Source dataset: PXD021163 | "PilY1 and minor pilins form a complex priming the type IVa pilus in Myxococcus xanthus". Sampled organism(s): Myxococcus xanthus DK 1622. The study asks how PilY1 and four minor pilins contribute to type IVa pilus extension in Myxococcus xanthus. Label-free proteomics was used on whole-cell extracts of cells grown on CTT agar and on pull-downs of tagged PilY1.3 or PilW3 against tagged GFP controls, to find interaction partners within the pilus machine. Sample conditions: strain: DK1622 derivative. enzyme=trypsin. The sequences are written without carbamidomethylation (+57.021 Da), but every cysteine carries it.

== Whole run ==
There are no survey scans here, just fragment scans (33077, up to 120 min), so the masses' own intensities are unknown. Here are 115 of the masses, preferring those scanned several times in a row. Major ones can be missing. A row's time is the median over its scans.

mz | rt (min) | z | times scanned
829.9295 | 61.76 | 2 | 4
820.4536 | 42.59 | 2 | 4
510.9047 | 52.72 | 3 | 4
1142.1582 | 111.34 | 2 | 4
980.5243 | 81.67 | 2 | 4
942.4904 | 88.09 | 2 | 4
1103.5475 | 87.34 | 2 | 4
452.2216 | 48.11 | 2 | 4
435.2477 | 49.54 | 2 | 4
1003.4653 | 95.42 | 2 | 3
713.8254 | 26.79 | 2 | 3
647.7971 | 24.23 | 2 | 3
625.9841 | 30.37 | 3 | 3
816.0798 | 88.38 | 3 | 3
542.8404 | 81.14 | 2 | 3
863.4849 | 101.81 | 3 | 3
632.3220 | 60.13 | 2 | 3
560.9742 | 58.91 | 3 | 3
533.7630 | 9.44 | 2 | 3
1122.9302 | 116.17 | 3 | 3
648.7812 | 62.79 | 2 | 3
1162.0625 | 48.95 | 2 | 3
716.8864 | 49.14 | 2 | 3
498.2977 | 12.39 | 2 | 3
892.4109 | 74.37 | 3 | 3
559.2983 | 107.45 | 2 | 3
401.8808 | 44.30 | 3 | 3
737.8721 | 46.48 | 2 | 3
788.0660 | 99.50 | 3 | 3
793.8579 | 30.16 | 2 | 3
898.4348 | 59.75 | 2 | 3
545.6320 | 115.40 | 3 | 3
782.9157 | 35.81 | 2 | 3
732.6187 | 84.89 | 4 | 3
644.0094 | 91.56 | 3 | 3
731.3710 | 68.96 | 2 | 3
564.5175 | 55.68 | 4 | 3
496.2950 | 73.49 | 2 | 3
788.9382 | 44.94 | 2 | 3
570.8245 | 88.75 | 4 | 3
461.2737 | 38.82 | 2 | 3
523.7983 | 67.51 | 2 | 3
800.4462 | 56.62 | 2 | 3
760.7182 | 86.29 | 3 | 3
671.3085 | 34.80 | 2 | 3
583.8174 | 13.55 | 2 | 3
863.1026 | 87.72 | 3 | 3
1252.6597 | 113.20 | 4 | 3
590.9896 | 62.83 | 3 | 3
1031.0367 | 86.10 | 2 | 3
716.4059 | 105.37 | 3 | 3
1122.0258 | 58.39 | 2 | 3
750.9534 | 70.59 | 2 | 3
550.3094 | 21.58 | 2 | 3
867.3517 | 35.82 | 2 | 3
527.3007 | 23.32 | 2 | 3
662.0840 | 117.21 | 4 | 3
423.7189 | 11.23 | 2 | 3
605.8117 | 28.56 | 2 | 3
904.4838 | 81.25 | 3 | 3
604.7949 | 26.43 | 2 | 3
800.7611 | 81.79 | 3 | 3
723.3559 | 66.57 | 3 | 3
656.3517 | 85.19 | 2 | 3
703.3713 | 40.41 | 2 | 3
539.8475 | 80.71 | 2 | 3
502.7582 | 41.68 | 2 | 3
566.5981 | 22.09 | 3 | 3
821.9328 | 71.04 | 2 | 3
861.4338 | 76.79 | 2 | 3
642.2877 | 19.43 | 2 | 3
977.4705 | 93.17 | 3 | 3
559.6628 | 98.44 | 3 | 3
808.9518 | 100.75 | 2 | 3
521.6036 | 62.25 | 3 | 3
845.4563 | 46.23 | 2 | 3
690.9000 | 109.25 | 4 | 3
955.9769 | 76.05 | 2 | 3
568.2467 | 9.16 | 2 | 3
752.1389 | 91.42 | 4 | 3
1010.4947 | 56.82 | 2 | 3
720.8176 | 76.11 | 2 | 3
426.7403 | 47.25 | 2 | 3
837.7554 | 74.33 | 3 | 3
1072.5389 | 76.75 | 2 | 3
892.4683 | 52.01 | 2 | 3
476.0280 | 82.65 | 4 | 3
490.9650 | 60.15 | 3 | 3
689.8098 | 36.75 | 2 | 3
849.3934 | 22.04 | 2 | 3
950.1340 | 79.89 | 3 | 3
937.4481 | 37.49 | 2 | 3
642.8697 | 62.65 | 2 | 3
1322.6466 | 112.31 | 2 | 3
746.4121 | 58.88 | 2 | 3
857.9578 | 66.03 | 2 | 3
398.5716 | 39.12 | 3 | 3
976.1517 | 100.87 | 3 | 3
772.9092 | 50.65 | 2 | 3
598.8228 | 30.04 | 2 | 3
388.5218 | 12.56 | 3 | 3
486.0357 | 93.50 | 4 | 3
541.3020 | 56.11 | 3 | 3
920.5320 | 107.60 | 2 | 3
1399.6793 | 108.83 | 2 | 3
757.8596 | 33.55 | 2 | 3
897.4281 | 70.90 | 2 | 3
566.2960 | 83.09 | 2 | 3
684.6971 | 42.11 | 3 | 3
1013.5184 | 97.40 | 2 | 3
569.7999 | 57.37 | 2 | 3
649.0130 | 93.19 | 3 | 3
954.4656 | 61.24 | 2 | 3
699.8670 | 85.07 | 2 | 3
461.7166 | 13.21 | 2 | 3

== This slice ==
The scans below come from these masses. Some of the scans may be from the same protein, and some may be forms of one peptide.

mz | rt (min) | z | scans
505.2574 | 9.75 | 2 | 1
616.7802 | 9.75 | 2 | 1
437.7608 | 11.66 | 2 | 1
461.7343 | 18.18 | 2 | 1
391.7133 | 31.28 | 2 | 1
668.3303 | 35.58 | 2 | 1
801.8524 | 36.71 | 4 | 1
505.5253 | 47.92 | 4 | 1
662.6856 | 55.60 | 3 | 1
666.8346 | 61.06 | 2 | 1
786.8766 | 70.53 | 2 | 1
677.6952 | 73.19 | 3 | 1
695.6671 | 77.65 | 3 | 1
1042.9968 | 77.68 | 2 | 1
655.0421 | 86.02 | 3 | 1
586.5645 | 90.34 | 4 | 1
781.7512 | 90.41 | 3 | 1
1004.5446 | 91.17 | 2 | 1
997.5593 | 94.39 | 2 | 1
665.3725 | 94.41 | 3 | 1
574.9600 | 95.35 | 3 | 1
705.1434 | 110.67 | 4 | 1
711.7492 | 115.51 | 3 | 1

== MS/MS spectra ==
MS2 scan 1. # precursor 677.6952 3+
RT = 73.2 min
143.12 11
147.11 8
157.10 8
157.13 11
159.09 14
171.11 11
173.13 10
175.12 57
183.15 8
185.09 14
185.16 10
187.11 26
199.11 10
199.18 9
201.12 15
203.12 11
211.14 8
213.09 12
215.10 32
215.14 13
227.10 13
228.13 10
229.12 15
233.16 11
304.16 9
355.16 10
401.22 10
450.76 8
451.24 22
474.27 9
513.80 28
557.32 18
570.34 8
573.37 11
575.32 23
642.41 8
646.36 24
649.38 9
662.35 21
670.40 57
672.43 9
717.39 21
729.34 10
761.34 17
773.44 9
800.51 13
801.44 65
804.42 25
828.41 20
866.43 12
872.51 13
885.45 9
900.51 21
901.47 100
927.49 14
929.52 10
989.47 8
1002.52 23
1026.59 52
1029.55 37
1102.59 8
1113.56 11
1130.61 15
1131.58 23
Annotation:
175.12  y1 +R
474.27  y4 +IAD
575.32  y5 +T
646.36  y6 +A
717.39  y7 +A
804.42  y8 +S
901.47  y9 +P
451.24  y9^2
1002.52  y10 +T
1131.58  y11 +E
401.22  b3 +RFP
557.32  b5 +VG
670.40  b6 +I
801.44  b7 +M
900.51  b8 +V
450.76  b8^2
1029.55  b9 +E
1130.61  b10 +T
642.41  a6
872.51  a8
143.12  internal-GI-CO
157.10  internal-VG
171.11  internal-GI
185.09  internal-PS
199.11  internal-TP
201.12  internal-VE-CO
215.14  internal-TI
229.12  internal-VE
Suggested sequence: RFPVGIMVETPSAATIADR - 99%
Protein: Phosphoenolpyruvate-protein phosphotransferase (ptsI, Q1CY71)

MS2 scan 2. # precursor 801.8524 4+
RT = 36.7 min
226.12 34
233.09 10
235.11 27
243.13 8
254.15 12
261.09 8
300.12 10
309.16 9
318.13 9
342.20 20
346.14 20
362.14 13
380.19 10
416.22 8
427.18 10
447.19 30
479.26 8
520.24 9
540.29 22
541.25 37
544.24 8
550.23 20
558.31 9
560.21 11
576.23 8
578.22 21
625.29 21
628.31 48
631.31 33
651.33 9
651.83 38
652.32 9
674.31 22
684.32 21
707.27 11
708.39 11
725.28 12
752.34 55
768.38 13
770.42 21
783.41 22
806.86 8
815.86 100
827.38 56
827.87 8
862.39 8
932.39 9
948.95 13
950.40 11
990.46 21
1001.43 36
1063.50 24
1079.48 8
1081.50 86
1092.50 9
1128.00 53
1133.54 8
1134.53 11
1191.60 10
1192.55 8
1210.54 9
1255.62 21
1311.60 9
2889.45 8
Annotation:
416.22  y4
631.31  y7 +GAS
768.38  y8 +H
1081.50  y11 +PSE
541.25  y11^2
1210.54  y12 +E
674.31  y13^2 +H
815.86  y16^2 +PAD
544.24  y16^3
1001.43  y20^2
1079.48  y22^2 +GV
1128.00  y23^2 +P
752.34  y23^3
827.38  y26^3 +PGA
235.11  b2 +FS
725.28  b6
950.40  b9 +PGA
806.86  y16-H2O^2
346.14  b3-H2O
447.19  b4-H2O
578.22  b5-H2O
707.27  b6-H2O
932.39  b9-H2O
226.12  internal-PGA
233.09  internal-TM
254.15  internal-PGV
261.09  internal-ME
300.12  internal-SET-H2O
318.13  internal-SET
362.14  internal-ETM
380.19  internal-PGAPG
550.23  internal-PADHE
Suggested sequence: FSETMEPGAPGVGNAEPADHEPSEHGASPSGR - 90%
Protein: Phosphoenolpyruvate-protein phosphotransferase (ptsI, Q1CY71)

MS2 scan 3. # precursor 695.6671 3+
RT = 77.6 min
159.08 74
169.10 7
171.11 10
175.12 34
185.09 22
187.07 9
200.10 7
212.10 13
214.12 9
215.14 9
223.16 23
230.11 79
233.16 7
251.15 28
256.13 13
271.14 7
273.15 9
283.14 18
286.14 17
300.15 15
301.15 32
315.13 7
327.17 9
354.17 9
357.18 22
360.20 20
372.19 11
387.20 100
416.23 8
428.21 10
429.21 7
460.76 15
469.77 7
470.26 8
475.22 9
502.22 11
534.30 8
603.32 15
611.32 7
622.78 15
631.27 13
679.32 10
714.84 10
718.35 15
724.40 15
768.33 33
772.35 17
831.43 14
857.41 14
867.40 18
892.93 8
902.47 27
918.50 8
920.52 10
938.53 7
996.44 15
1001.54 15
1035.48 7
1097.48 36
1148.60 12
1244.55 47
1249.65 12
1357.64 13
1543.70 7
Annotation:
175.12  y1 +R
387.20  y3 +PD
502.22  y4 +D
631.27  y5 +E
768.33  y6 +H
867.40  y7 +V
996.44  y8 +E
1097.48  y9 +T
1244.55  y10 +F
622.78  y10^2
1357.64  y11 +L
679.32  y11^2
714.84  y12^2 +A
1543.70  y13 +D
772.35  y13^2
857.41  y15^2 +GI
892.93  y16^2 +A
159.08  b2 +SA
230.11  b3 +A
301.15  b4 +A
372.19  b5 +A
429.21  b6 +G
212.10  b3-H2O
283.14  b4-H2O
354.17  b5-H2O
273.15  a4
171.11  internal-GI
187.07  internal-DA
200.10  internal-AAG
214.12  internal-AAA
271.14  internal-AAAG
286.14  internal-GID
300.15  internal-IDA
357.18  internal-AGID
Suggested sequence: SAAAAGIDALFTEVHEDPDR - 99%
Protein: 3-deoxy-8-phosphooctulonate synthase (kdsA, Q1DDB8)
Likely also present: HLTTSALLTFVAIDKDGQR, 3+, precursor 696.05. Ions: b2 251.15, y3 360.20, y4 475.22, y5 603.32, b6 611.32, y6 718.35, b7 724.40, y7 831.43, y8 902.47, b9 938.53, y9 1001.54, y10 1148.60, y11 1249.65

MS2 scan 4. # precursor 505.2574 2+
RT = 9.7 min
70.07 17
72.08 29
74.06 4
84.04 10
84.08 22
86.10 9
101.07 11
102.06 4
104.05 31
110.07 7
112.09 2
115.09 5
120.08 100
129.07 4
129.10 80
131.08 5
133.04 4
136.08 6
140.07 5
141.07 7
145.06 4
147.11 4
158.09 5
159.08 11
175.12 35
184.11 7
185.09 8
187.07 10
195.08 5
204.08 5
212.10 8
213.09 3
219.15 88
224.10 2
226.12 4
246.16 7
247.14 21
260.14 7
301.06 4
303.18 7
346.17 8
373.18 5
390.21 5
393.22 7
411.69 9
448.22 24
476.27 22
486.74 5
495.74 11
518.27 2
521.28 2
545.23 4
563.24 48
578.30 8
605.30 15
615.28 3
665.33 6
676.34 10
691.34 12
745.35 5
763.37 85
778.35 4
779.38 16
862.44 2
Annotation:
175.12  y1 +R
303.18  y2 +Q
390.21  y3 +S
518.27  y4 +Q
605.30  y5 +S
676.34  y6 +A
763.37  y7 +S
862.44  y8 +V
247.14  b2 +FV
158.09  y1-NH3
373.18  y3-NH3
745.35  y7-H2O
219.15  a2
131.08  internal-SA-CO
141.07  internal-SA-H2O
159.08  internal-SA
72.08  imm V
84.04  imm Q-NH3
101.07  imm Q
112.09  imm R-NH3
120.08  imm F
Suggested sequence: FVSASQSQR - 99%
Protein: Uncharacterized protein (MXAN_0816, Q1DE44)
Likely also present: QTGGSGQFAR, 2+, precursor 504.75. Ions: y2 246.16, y3 393.22, y4 521.28, y5 578.30, y6 665.33, y8 779.38

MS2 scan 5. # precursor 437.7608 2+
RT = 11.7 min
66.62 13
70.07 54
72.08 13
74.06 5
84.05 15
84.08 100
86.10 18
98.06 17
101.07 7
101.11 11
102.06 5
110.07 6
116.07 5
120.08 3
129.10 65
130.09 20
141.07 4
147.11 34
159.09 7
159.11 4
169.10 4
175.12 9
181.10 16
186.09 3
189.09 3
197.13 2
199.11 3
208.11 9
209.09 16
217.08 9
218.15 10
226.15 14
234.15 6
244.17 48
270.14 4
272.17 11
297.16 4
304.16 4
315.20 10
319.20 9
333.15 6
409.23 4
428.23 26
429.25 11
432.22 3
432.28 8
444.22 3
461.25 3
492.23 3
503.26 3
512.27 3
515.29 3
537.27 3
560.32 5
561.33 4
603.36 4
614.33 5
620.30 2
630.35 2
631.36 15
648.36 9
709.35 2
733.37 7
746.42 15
Annotation:
147.11  y1 +K
244.17  y2 +P
315.20  y3 +A
561.33  y5 +FV
746.42  y7 +GQ
461.25  b4
560.32  b5 +V
631.36  b6 +A
129.10  y1-H2O
130.09  y1-NH3
226.15  y2-H2O
169.10  b2-NH3
297.16  b3-NH3
444.22  b4-NH3
614.33  b6-NH3
101.11  a1
603.36  a6
429.25  precursor-NH3^2
333.15  internal-GQF
432.22  internal-GQFV
70.07  imm P
72.08  imm V
84.05  imm Q-NH3
84.08  imm K-NH3
101.07  imm Q
120.08  imm F
Suggested sequence: KGQFVAPK - 99%
Protein: 3-deoxy-8-phosphooctulonate synthase (kdsA, Q1DDB8)

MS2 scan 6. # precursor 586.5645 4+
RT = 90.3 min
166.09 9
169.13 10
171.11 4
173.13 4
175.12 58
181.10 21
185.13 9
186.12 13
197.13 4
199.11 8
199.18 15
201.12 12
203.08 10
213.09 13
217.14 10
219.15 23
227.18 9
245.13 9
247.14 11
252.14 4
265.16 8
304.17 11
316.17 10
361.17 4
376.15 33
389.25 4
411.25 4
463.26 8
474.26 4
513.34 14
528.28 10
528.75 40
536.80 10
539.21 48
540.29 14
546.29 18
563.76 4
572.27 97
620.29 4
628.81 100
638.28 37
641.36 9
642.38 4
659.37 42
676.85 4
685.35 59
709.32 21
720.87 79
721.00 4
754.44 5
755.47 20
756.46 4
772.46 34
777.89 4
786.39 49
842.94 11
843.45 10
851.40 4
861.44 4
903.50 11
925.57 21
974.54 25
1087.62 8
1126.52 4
Annotation:
175.12  y1 +R
411.25  y3 +VH
540.29  y4 +E
528.75  y9^2
572.27  y10^2 +S
628.81  y11^2 +L
685.35  y12^2 +L
720.87  y13^2 +A
786.39  y14^2 +M
842.94  y15^2 +L
186.12  b2 +GK
546.29  b6
659.37  b7 +I
772.46  b8 +L
903.50  b9 +M
974.54  b10 +A
1087.62  b11 +L
563.76  y10-NH3^2
676.85  y12-NH3^2
528.28  b6-H2O
641.36  b7-H2O
754.44  b8-H2O
173.13  internal-LS-CO
185.13  internal-AI
199.18  internal-IL-CO
201.12  internal-LS
203.08  internal-MA
217.14  internal-LM-CO
227.18  internal-IL
245.13  internal-LM
316.17  internal-LMA
361.17  internal-TTSA
Suggested sequence: GKTTSAILMALLSGMGRDEVHR - 99%
Protein: ATPase, AAA family (MXAN_0309, Q1DFI4)

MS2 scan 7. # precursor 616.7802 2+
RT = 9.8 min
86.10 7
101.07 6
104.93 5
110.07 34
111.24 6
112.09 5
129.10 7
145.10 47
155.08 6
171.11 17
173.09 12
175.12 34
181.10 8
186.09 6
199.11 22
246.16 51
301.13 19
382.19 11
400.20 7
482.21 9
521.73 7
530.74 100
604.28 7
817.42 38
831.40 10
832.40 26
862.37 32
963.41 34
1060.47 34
Annotation:
175.12  y1 +R
604.28  y4 +EHY
862.37  y6 +EE
963.41  y7 +T
482.21  y7^2
1060.47  y8 +P
530.74  y8^2
173.09  b2 +TA
521.73  y8-H2O^2
155.08  b2-H2O
145.10  a2
171.11  internal-PT-CO
181.10  internal-PT-H2O
199.11  internal-PT
301.13  internal-HY
110.07  imm H
112.09  imm R-NH3
Suggested sequence: TAPTEEEHYR - 99%
Protein: Phosphoenolpyruvate-protein phosphotransferase (ptsI, Q1CY71)

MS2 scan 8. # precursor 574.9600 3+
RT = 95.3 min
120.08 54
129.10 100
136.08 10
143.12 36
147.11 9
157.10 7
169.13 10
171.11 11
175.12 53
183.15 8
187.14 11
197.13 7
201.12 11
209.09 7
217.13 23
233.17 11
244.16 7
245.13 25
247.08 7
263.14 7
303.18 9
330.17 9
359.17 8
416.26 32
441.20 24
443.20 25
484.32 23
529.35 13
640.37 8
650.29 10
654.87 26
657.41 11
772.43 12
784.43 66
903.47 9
Annotation:
175.12  y1 +R
303.18  y2 +Q
416.26  y3 +L
529.35  y4 +L
657.41  y5 +Q
772.43  y6 +D
903.47  y7 +M
171.11  b2 +AV
640.37  y5-NH3
143.12  a2
359.17  internal-PFN
120.08  imm F
Suggested sequence: AVPFNSGFMDQLLQR - 99%
Protein: ATPase, AAA family (MXAN_0309, Q1DFI4)

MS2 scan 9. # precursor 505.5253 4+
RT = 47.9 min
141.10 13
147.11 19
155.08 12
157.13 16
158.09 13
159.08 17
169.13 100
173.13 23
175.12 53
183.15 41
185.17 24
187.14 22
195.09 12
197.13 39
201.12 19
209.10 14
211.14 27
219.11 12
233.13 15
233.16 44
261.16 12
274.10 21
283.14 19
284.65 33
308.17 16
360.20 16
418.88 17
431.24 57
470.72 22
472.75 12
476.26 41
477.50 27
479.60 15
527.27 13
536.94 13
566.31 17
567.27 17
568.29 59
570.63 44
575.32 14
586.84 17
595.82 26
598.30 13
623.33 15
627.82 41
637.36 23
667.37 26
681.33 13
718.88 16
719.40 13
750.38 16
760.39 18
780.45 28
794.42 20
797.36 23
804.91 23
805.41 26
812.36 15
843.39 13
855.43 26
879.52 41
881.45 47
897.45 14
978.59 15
Annotation:
175.12  y1 +R
360.20  y3 +QG
431.24  y4 +A
568.29  y5 +H
284.65  y5^2
667.37  y6 +V
780.45  y7 +L
879.52  y8 +V
978.59  y9 +V
586.84  y11^2 +GH
637.36  y12^2 +T
479.60  y13^3 +Y
804.91  y15^2 +GD
536.94  y15^3
855.43  y16^2 +T
570.63  y16^3
211.14  b2 +LP
158.09  y1-NH3
183.15  a2
274.10  internal-TGD
308.17  internal-VHA
805.41  y15^2 iso1
Suggested sequence: LPVTGDYTGHVVLVHAQGR - 99%
Protein: Uncharacterized protein (MXAN_0816, Q1DE44)

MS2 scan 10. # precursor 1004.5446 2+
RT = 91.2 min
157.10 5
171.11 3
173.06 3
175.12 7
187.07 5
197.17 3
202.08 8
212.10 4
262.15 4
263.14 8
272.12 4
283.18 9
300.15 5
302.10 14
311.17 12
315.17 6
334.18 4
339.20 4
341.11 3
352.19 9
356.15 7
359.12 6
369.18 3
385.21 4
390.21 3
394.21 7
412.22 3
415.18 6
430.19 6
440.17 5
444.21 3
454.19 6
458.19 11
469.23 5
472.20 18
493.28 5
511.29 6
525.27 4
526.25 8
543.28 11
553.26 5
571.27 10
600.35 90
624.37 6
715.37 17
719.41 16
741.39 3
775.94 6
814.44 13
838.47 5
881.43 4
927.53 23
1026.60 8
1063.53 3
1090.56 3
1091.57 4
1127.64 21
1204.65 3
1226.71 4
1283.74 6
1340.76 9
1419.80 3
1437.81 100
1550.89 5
Annotation:
175.12  y1 +R
262.15  y2 +S
390.21  y3 +Q
600.35  y5 +PL
715.37  y6 +D
814.44  y7 +V
927.53  y8 +L
1026.60  y9 +V
1127.64  y10 +T
1226.71  y11 +V
1283.74  y12 +G
1340.76  y13 +G
1437.81  y14 +P
719.41  y14^2
1550.89  y15 +L
775.94  y15^2
157.10  b2 +GV
272.12  b3 +D
458.19  b5 +GE
571.27  b6 +L
881.43  b10
1419.80  y14-H2O
440.17  b5-H2O
553.26  b6-H2O
1063.53  b12-H2O
430.19  a5
543.28  a6
173.06  internal-DG
187.07  internal-GE
212.10  internal-PGG
300.15  internal-GEL
302.10  internal-DGE
311.17  internal-PGGV
315.17  internal-GGVT
339.20  internal-PLQ
412.22  internal-PGGVT
415.18  internal-DGEL
511.29  internal-PGGVTV
Suggested sequence: GVDGELPGGVTVLVDPLQSR - 90%
Protein: Uncharacterized protein (MXAN_0816, Q1DE44)

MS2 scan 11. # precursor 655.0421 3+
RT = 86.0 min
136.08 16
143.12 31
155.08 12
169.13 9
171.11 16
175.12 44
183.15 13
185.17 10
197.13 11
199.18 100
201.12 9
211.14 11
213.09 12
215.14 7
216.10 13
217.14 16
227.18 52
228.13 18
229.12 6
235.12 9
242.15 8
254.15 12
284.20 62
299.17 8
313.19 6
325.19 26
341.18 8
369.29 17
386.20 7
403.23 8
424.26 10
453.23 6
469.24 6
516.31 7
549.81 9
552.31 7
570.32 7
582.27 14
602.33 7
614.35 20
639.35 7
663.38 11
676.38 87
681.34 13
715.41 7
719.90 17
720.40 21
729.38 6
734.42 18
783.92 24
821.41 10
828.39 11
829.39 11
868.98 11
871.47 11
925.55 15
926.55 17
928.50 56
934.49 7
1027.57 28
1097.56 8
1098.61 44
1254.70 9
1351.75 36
Annotation:
175.12  y1 +R
403.23  y3 +LD
516.31  y4 +I
663.38  y5 +F
734.42  y6 +A
871.47  y7 +H
928.50  y8 +G
1027.57  y9 +V
1098.61  y10 +A
549.81  y10^2
1254.70  y12 +GV
1351.75  y13 +P
676.38  y13^2
719.90  y14^2 +S
783.92  y16^2 +GA
868.98  y18^2 +GI
227.18  b2 +LL
284.20  b3 +G
386.20  y3-NH3
715.41  b16-H2O^2
199.18  a2
143.12  internal-LG-CO
155.08  internal-PG
171.11  internal-LG
201.12  internal-LD-CO
216.10  internal-GAS
228.13  internal-GIG
229.12  internal-LD
242.15  internal-IGA
254.15  internal-PGV
299.17  internal-GIGA
325.19  internal-PGVA
341.18  internal-SPGV
424.26  internal-PGVAV
720.40  y14^2 iso1
Suggested sequence: LLGIGASPGVAVGHAFILDR - 99%
Protein: Phosphoenolpyruvate-protein phosphotransferase (ptsI, Q1CY71)

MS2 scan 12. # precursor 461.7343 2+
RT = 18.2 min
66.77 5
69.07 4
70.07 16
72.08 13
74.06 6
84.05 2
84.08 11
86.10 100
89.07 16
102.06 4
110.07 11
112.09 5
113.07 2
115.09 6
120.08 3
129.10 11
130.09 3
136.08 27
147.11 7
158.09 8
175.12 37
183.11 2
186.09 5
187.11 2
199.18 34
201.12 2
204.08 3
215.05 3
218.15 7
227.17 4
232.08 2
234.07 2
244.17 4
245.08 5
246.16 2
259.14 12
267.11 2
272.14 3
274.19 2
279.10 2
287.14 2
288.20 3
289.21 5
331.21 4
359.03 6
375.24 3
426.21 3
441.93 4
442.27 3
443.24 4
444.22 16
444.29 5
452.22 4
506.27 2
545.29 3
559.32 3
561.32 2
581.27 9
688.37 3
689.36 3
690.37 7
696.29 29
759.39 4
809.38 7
Annotation:
175.12  y1 +R
452.22  y3 +YN
581.27  y4 +E
696.29  y5 +D
809.38  y6 +I
227.17  b2 +II
158.09  y1-NH3
272.14  y2-NH3
199.18  a2
245.08  internal-DE
84.05  imm E-H2O
86.10  imm L/I
102.06  imm E
112.09  imm R-NH3
136.08  imm Y
Suggested sequence: IIDEYNR - 99%
Protein: ATPase, AAA family (MXAN_0309, Q1DFI4)

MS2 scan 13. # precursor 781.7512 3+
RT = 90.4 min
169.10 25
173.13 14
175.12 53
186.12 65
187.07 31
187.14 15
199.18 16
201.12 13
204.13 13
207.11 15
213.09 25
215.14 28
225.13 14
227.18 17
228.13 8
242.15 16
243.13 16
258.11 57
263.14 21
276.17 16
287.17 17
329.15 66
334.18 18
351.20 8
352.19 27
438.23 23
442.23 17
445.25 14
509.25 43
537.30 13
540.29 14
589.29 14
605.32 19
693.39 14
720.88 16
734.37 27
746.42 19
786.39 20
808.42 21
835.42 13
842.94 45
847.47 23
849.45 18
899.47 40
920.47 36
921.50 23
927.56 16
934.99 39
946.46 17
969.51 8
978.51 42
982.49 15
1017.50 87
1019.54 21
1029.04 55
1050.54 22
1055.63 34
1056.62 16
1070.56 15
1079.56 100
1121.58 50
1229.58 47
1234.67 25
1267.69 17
Same neutral mass as scan 6, in a different charge state and at about the same time. Shared peaks include that scan's b2, y1, y4, y13^2, y14^2 and y15^2.
Annotation:
175.12  y1 +R
540.29  y4 +EVH
720.88  y13^2
786.39  y14^2 +M
842.94  y15^2 +L
899.47  y16^2 +I
934.99  y17^2 +A
978.51  y18^2 +S
1029.04  y19^2 +T
1079.56  y20^2 +T
186.12  b2 +GK
287.17  b3 +T
969.51  y18-H2O^2
1070.56  y20-H2O^2
169.10  b2-NH3
Suggested sequence: GKTTSAILMALLSGMGRDEVHR - 90%
Protein: ATPase, AAA family (MXAN_0309, Q1DFI4)

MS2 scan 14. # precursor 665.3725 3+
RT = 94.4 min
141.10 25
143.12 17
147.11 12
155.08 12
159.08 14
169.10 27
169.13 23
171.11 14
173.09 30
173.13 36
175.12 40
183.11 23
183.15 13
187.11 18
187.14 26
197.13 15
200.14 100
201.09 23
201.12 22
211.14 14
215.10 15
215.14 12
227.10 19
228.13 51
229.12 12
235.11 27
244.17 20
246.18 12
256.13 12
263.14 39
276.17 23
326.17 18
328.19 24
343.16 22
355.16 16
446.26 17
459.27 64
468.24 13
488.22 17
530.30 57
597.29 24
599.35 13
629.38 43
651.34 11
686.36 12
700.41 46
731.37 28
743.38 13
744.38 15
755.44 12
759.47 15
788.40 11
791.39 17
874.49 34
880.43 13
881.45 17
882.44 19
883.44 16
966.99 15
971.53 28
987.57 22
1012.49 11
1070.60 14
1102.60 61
Annotation:
175.12  y1 +R
459.27  y5
530.30  y6 +A
629.38  y7 +V
700.41  y8 +A
971.53  y11 +GDV
1070.60  y12 +V
215.10  b2 +VD
328.19  b3 +L
187.11  a2
256.13  internal-SAP
326.17  internal-PEV
597.29  internal-PEVVGD
Suggested sequence: VDLLSAPEVVGDVAVAGGVAR - 90%
Protein: Uncharacterized protein (MXAN_0816, Q1DE44)
Likely also present: NLDLDSIIAEVK, 2+, precursor 665.37. Ions: y1 147.11, b2 228.13, y2 246.18, b3 343.16, y4 446.26, y8 874.49, y9 987.57, y10 1102.60

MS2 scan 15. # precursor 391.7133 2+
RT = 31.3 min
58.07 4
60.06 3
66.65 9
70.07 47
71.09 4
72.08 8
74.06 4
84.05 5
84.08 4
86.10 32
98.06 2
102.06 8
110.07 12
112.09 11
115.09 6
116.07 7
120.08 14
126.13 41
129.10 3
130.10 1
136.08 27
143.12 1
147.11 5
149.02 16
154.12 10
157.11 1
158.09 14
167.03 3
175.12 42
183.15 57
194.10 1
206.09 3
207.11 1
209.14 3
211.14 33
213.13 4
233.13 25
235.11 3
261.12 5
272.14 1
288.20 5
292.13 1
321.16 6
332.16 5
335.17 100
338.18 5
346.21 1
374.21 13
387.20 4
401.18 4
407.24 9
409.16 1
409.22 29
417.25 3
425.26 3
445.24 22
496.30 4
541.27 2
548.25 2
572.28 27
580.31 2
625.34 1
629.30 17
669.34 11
Annotation: nothing assigned
Suggested sequence: unassigned

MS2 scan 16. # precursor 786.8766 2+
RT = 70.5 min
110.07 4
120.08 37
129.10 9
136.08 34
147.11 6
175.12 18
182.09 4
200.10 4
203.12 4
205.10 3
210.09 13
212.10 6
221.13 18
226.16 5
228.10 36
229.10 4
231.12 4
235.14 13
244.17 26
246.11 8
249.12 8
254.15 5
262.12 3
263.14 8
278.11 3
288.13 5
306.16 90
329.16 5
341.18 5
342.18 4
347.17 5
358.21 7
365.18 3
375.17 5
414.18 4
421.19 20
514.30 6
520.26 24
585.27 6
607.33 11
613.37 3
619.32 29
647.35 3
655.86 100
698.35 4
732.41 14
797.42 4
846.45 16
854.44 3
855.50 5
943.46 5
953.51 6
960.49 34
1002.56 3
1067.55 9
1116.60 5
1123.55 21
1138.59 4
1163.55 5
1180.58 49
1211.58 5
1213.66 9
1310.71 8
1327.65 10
Annotation:
175.12  y1 +R
306.16  y2 +M
421.19  y3 +D
520.26  y4 +V
619.32  y5 +V
732.41  y6 +L
846.45  y7 +N
960.49  y8 +N
1123.55  y9 +Y
1180.58  y10 +G
1327.65  y11 +F
246.11  b3 +GST
943.46  y8-NH3
1163.55  y10-NH3
228.10  b3-H2O
375.17  b4-H2O
205.10  internal-FG
221.13  internal-TF-CO
249.12  internal-TF
278.11  internal-YN
342.18  internal-NNL
120.08  imm F
136.08  imm Y
Suggested sequence: GSTFGYNNLVVDMR - 99%
Protein: 3-deoxy-8-phosphooctulonate synthase (kdsA, Q1DDB8)
Likely also present: VYPPNFEIVGVNPK, 2+, precursor 786.93. Ions: y1 147.11, y2 244.17, b2 263.14, y3 358.21, y5 514.30, y6 613.37, y8 855.50, y9 1002.56, y10 1116.60, y11 1213.66, y12 1310.71

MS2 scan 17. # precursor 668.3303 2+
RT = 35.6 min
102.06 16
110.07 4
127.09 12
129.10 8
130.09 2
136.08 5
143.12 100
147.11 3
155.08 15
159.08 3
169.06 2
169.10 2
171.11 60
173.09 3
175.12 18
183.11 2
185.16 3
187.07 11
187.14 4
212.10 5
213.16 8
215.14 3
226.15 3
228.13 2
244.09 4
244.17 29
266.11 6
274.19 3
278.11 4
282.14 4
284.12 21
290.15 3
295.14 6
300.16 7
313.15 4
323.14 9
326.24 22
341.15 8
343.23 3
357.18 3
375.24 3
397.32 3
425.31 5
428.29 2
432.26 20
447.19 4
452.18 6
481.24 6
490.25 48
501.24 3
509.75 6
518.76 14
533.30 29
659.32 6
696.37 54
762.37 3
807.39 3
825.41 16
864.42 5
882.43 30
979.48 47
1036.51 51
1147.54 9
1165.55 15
Annotation:
175.12  y1 +R
274.19  y2 +V
375.24  y3 +T
432.26  y4 +G
533.30  y5 +T
696.37  y6 +Y
825.41  y7 +E
882.43  y8 +G
979.48  y9 +P
490.25  y9^2
1036.51  y10 +G
518.76  y10^2
1165.55  y11 +E
171.11  b2 +GL
300.16  b3 +E
357.18  b4 +G
807.39  y7-H2O
864.42  y8-H2O
481.24  y9-H2O^2
509.75  y10-H2O^2
1147.54  y11-H2O
282.14  b3-H2O
143.12  a2
659.32  precursor-H2O^2
127.09  internal-GP-CO
155.08  internal-GP
159.08  internal-TG
169.06  internal-EG-H2O
187.07  internal-EG
212.10  internal-GPG
266.11  internal-EGP-H2O
284.12  internal-EGP
341.15  internal-EGPG
447.19  internal-PGEY
102.06  imm E
136.08  imm Y
Suggested sequence: GLEGPGEYTGTVR - 99%
Protein: Uncharacterized protein (MXAN_0816, Q1DE44)

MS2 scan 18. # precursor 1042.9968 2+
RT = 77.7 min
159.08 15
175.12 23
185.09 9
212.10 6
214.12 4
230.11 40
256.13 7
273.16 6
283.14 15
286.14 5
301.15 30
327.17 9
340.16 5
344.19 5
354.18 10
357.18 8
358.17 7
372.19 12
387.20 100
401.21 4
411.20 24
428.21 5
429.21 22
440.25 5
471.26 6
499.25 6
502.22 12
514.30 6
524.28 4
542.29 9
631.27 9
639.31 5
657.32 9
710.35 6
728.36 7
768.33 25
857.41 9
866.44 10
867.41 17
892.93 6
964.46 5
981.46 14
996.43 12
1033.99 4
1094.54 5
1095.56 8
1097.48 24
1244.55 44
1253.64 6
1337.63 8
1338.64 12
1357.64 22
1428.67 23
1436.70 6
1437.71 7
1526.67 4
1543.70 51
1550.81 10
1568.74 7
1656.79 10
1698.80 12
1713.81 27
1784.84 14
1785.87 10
The same neutral mass as scan 3, in a different charge state and at about the same time. Shared peaks include that scan's y6, y8, y9, y10, y11, y13, y15^2 and y16^2.
Annotation:
175.12  y1 +R
387.20  y3 +PD
502.22  y4 +D
631.27  y5 +E
768.33  y6 +H
996.43  y8 +EV
1097.48  y9 +T
1244.55  y10 +F
1357.64  y11 +L
1428.67  y12 +A
1543.70  y13 +D
1656.79  y14 +I
1713.81  y15 +G
857.41  y15^2
1784.84  y16 +A
892.93  y16^2
159.08  b2 +SA
230.11  b3 +A
301.15  b4 +A
372.19  b5 +A
429.21  b6 +G
542.29  b7 +I
657.32  b8 +D
728.36  b9 +A
1698.80  b17
1526.67  y13-NH3
212.10  b3-H2O
283.14  b4-H2O
354.18  b5-H2O
411.20  b6-H2O
524.28  b7-H2O
639.31  b8-H2O
710.35  b9-H2O
273.16  a4
344.19  a5
401.21  a6
514.30  a7
1033.99  precursor-H2O^2
214.12  internal-AAA
286.14  internal-GID
357.18  internal-AGID
Suggested sequence: SAAAAGIDALFTEVHEDPDR - 99%
Protein: 3-deoxy-8-phosphooctulonate synthase (kdsA, Q1DDB8)

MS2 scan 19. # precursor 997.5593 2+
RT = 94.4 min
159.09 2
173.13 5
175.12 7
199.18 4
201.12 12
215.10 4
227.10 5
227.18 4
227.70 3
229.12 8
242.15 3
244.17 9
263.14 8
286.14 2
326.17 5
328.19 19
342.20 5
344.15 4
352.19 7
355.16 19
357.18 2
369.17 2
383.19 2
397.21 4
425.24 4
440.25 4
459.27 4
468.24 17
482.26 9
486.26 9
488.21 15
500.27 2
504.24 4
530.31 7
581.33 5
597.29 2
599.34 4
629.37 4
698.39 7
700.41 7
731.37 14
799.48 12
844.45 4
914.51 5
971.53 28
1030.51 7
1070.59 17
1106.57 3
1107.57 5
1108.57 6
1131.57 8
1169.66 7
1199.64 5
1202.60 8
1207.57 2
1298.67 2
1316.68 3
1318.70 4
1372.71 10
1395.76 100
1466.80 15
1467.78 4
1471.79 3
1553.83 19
Same neutral mass as scan 14, in a different charge state and at about the same time. The peaks in common include that scan's b3, y1, y5, y6, y7, y8, y11 and y12.
Annotation:
175.12  y1 +R
459.27  y5
530.31  y6 +A
629.37  y7 +V
700.41  y8 +A
799.48  y9 +V
914.51  y10 +D
971.53  y11 +G
1070.59  y12 +V
1169.66  y13 +V
1395.76  y15 +PE
698.39  y15^2
1466.80  y16 +A
1553.83  y17 +S
215.10  b2 +VD
328.19  b3 +L
599.34  b6 +LSA
581.33  b6-H2O
173.13  internal-LS-CO
199.18  internal-LL-CO
201.12  internal-LS
227.10  internal-PE
227.18  internal-LL
229.12  internal-DL
242.15  internal-AVA
286.14  internal-DVA
326.17  internal-PEV
342.20  internal-DLL
397.21  internal-APEV
425.24  internal-PEVV
482.26  internal-PEVVG
597.29  internal-PEVVGD
Suggested sequence: VDLLSAPEVVGDVAVAGGVAR - 90%
Protein: Uncharacterized protein (MXAN_0816, Q1DE44)

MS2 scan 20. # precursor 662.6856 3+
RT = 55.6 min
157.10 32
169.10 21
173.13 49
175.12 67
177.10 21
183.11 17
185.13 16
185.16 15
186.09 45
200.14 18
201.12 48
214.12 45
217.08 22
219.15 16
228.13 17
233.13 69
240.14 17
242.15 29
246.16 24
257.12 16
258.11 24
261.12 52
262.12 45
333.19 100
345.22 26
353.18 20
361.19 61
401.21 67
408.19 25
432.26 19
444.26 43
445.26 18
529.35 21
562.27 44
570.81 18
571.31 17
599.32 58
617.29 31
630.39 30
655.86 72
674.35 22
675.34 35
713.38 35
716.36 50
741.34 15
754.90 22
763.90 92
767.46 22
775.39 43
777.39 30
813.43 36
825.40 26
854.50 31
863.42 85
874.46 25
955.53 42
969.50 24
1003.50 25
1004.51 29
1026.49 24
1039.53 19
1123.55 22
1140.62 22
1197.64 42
Annotation:
175.12  y1 +R
246.16  y2 +A
345.22  y3 +V
529.35  y5 +AI
630.39  y6 +T
767.46  y7 +H
955.53  y9 +TS
1140.62  y11 +GQ
570.81  y11^2
1197.64  y12 +G
599.32  y12^2
655.86  y13^2 +L
713.38  y14^2 +D
763.90  y15^2 +T
813.43  y16^2 +V
157.10  b2 +VG
214.12  b3 +G
361.19  b4 +F
754.90  y15-H2O^2
333.19  a4
228.13  internal-LGG
262.12  internal-GGF
Suggested sequence: VGGFVTDLGGQTSHTAIVAR - 99%
Protein: Phosphoenolpyruvate-protein phosphotransferase (ptsI, Q1CY71)

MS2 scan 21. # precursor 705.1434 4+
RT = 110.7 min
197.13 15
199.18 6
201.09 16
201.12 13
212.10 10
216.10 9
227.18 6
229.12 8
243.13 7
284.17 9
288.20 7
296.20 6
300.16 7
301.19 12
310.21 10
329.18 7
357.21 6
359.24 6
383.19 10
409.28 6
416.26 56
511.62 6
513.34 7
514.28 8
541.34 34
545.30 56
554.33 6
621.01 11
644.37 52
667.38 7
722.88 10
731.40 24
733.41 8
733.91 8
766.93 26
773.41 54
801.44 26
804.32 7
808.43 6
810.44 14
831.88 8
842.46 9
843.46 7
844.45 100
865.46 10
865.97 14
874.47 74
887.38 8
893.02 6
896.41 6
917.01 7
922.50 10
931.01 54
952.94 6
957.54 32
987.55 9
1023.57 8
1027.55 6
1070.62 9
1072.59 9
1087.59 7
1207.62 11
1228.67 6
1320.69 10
Annotation:
288.20  y2 +LR
359.24  y3 +A
416.26  y4 +G
545.30  y5 +E
644.37  y6 +V
773.41  y7 +E
844.45  y8 +A
957.54  y9 +L
1070.62  y10 +L
357.21  b3 +KLD
541.34  b5 +AL
554.33  b10^2
667.38  b12^2 +PE
731.40  b13^2 +Q
766.93  b14^2 +A
511.62  b14^3
810.44  b15^2 +S
874.47  b16^2 +Q
931.01  b17^2 +L
621.01  b17^3
987.55  b18^2 +L
1087.59  b20^2 +AE
801.44  b22^3 +VE
865.46  b16-H2O^2
922.50  b17-NH3^2
513.34  a5
199.18  internal-LL-CO
201.09  internal-AE
201.12  internal-LD-CO
216.10  internal-SQ
227.18  internal-LL
229.12  internal-LD
243.13  internal-EL
300.16  internal-LDA
329.18  internal-SQL
865.97  b16-H2O^2 iso1
Suggested sequence: KLDALPAELRPEQASQLLAEVEGALR - 99%
Protein: Uncharacterized protein (MXAN_0816, Q1DE44)

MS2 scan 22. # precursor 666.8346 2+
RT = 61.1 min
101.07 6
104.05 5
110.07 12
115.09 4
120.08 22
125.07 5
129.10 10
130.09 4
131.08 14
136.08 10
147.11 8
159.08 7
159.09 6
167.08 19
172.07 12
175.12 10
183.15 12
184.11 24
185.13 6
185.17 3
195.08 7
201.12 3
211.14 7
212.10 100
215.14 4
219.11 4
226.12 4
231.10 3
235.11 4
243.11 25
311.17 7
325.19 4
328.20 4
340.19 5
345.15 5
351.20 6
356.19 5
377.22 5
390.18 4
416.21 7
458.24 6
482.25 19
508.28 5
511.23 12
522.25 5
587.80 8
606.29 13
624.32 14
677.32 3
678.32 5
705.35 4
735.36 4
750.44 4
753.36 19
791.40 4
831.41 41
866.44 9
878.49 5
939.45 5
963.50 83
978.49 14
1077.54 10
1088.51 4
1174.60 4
Annotation:
147.11  y1 +K
351.20  y3 +GF
511.23  y4 +C
624.32  y5 +L
753.36  y6 +E
866.44  y7 +I
963.50  y8 +P
482.25  y8^2
1077.54  y9 +N
1174.60  y10 +P
587.80  y10^2
159.08  b2 +SA
129.10  y1-H2O
130.09  y1-NH3
735.36  y6-H2O
131.08  a2
325.19  internal-NPI
340.19  internal-PIE
120.08  imm F
Suggested sequence: SAPNPIELCGFK - 99%
Protein: 3-deoxy-8-phosphooctulonate synthase (kdsA, Q1DDB8)

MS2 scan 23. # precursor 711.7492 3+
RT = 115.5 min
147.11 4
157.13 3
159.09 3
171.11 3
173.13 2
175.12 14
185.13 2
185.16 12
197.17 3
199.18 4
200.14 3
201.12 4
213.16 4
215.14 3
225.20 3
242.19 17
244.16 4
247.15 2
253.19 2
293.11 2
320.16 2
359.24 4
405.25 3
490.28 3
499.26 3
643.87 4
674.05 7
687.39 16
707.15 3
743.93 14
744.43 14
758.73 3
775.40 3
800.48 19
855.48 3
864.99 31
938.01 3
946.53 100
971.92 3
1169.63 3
Annotation:
175.12  y1 +R
359.24  y3 +LA
643.87  y11^2
687.39  y12^2 +S
743.93  y13^2 +L
800.48  y14^2 +L
864.99  y15^2 +E
946.53  y16^2 +Y
242.19  b2 +LK
405.25  b3 +Y
938.01  y16-NH3^2
157.13  internal-LA-CO
173.13  internal-LS-CO
185.13  internal-LA
201.12  internal-LS
293.11  internal-YE
744.43  y13^2 iso1
Suggested sequence: LKYELLSLLSTVREELAR - 90%
Protein: Uncharacterized protein (MXAN_0816, Q1DE44)

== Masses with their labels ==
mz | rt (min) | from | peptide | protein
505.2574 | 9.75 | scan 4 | FVSASQSQR | Uncharacterized protein (Q1DE44)
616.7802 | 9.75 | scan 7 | TAPTEEEHYR | ptsI
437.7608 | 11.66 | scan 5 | KGQFVAPK | kdsA
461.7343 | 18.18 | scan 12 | IIDEYNR | ATPase, AAA family (Q1DFI4)
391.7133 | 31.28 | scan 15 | no label | -
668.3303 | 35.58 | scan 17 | GLEGPGEYTGTVR | Uncharacterized protein (Q1DE44)
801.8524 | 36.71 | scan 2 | FSETMEPGAPGVGNAEPADHEPSEHGASPSGR | ptsI
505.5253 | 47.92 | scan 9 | LPVTGDYTGHVVLVHAQGR | Uncharacterized protein (Q1DE44)
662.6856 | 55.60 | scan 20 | VGGFVTDLGGQTSHTAIVAR | ptsI
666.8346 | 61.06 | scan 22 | SAPNPIELCGFK | kdsA
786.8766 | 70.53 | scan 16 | GSTFGYNNLVVDMR | kdsA
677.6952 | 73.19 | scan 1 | RFPVGIMVETPSAATIADR | ptsI
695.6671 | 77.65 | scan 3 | SAAAAGIDALFTEVHEDPDR | kdsA
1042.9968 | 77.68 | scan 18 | SAAAAGIDALFTEVHEDPDR | kdsA
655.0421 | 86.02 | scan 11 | LLGIGASPGVAVGHAFILDR | ptsI
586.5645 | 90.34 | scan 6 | GKTTSAILMALLSGMGRDEVHR | ATPase, AAA family (Q1DFI4)
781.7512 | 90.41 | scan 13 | GKTTSAILMALLSGMGRDEVHR | ATPase, AAA family (Q1DFI4)
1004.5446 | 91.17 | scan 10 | GVDGELPGGVTVLVDPLQSR | Uncharacterized protein (Q1DE44)
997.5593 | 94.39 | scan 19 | VDLLSAPEVVGDVAVAGGVAR | Uncharacterized protein (Q1DE44)
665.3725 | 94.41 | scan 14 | VDLLSAPEVVGDVAVAGGVAR | Uncharacterized protein (Q1DE44)
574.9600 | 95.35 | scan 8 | AVPFNSGFMDQLLQR | ATPase, AAA family (Q1DFI4)
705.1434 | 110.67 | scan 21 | KLDALPAELRPEQASQLLAEVEGALR | Uncharacterized protein (Q1DE44)
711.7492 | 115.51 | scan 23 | LKYELLSLLSTVREELAR | Uncharacterized protein (Q1DE44)

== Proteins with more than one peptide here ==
- Scans 1, 2, 7, 11 and 20: 5 peptides of Phosphoenolpyruvate-protein phosphotransferase (ptsI, Q1CY71). These scans cover residues 11-30, 186-205, 316-325, 433-451 and 583-614 of its 617 residues.
- Scans 3, 5, 16, 18 and 22: 4 peptides of 3-deoxy-8-phosphooctulonate synthase (kdsA, Q1DDB8). These scans cover residues 2-13, 140-147, 170-183 and 226-245 of its 278 residues.
- Scans 4, 9, 10, 14, 17, 19, 21 and 23: 7 peptides of Uncharacterized protein (MXAN_0816, Q1DE44). These scans cover residues 65-105, 142-160, 279-291, 415-440, 496-513 and 653-661 of its 796 residues.
- Scans 6, 8, 12 and 13: 3 peptides of ATPase, AAA family (MXAN_0309, Q1DFI4). These scans cover residues 106-127, 173-179 and 240-254 of its 511 residues.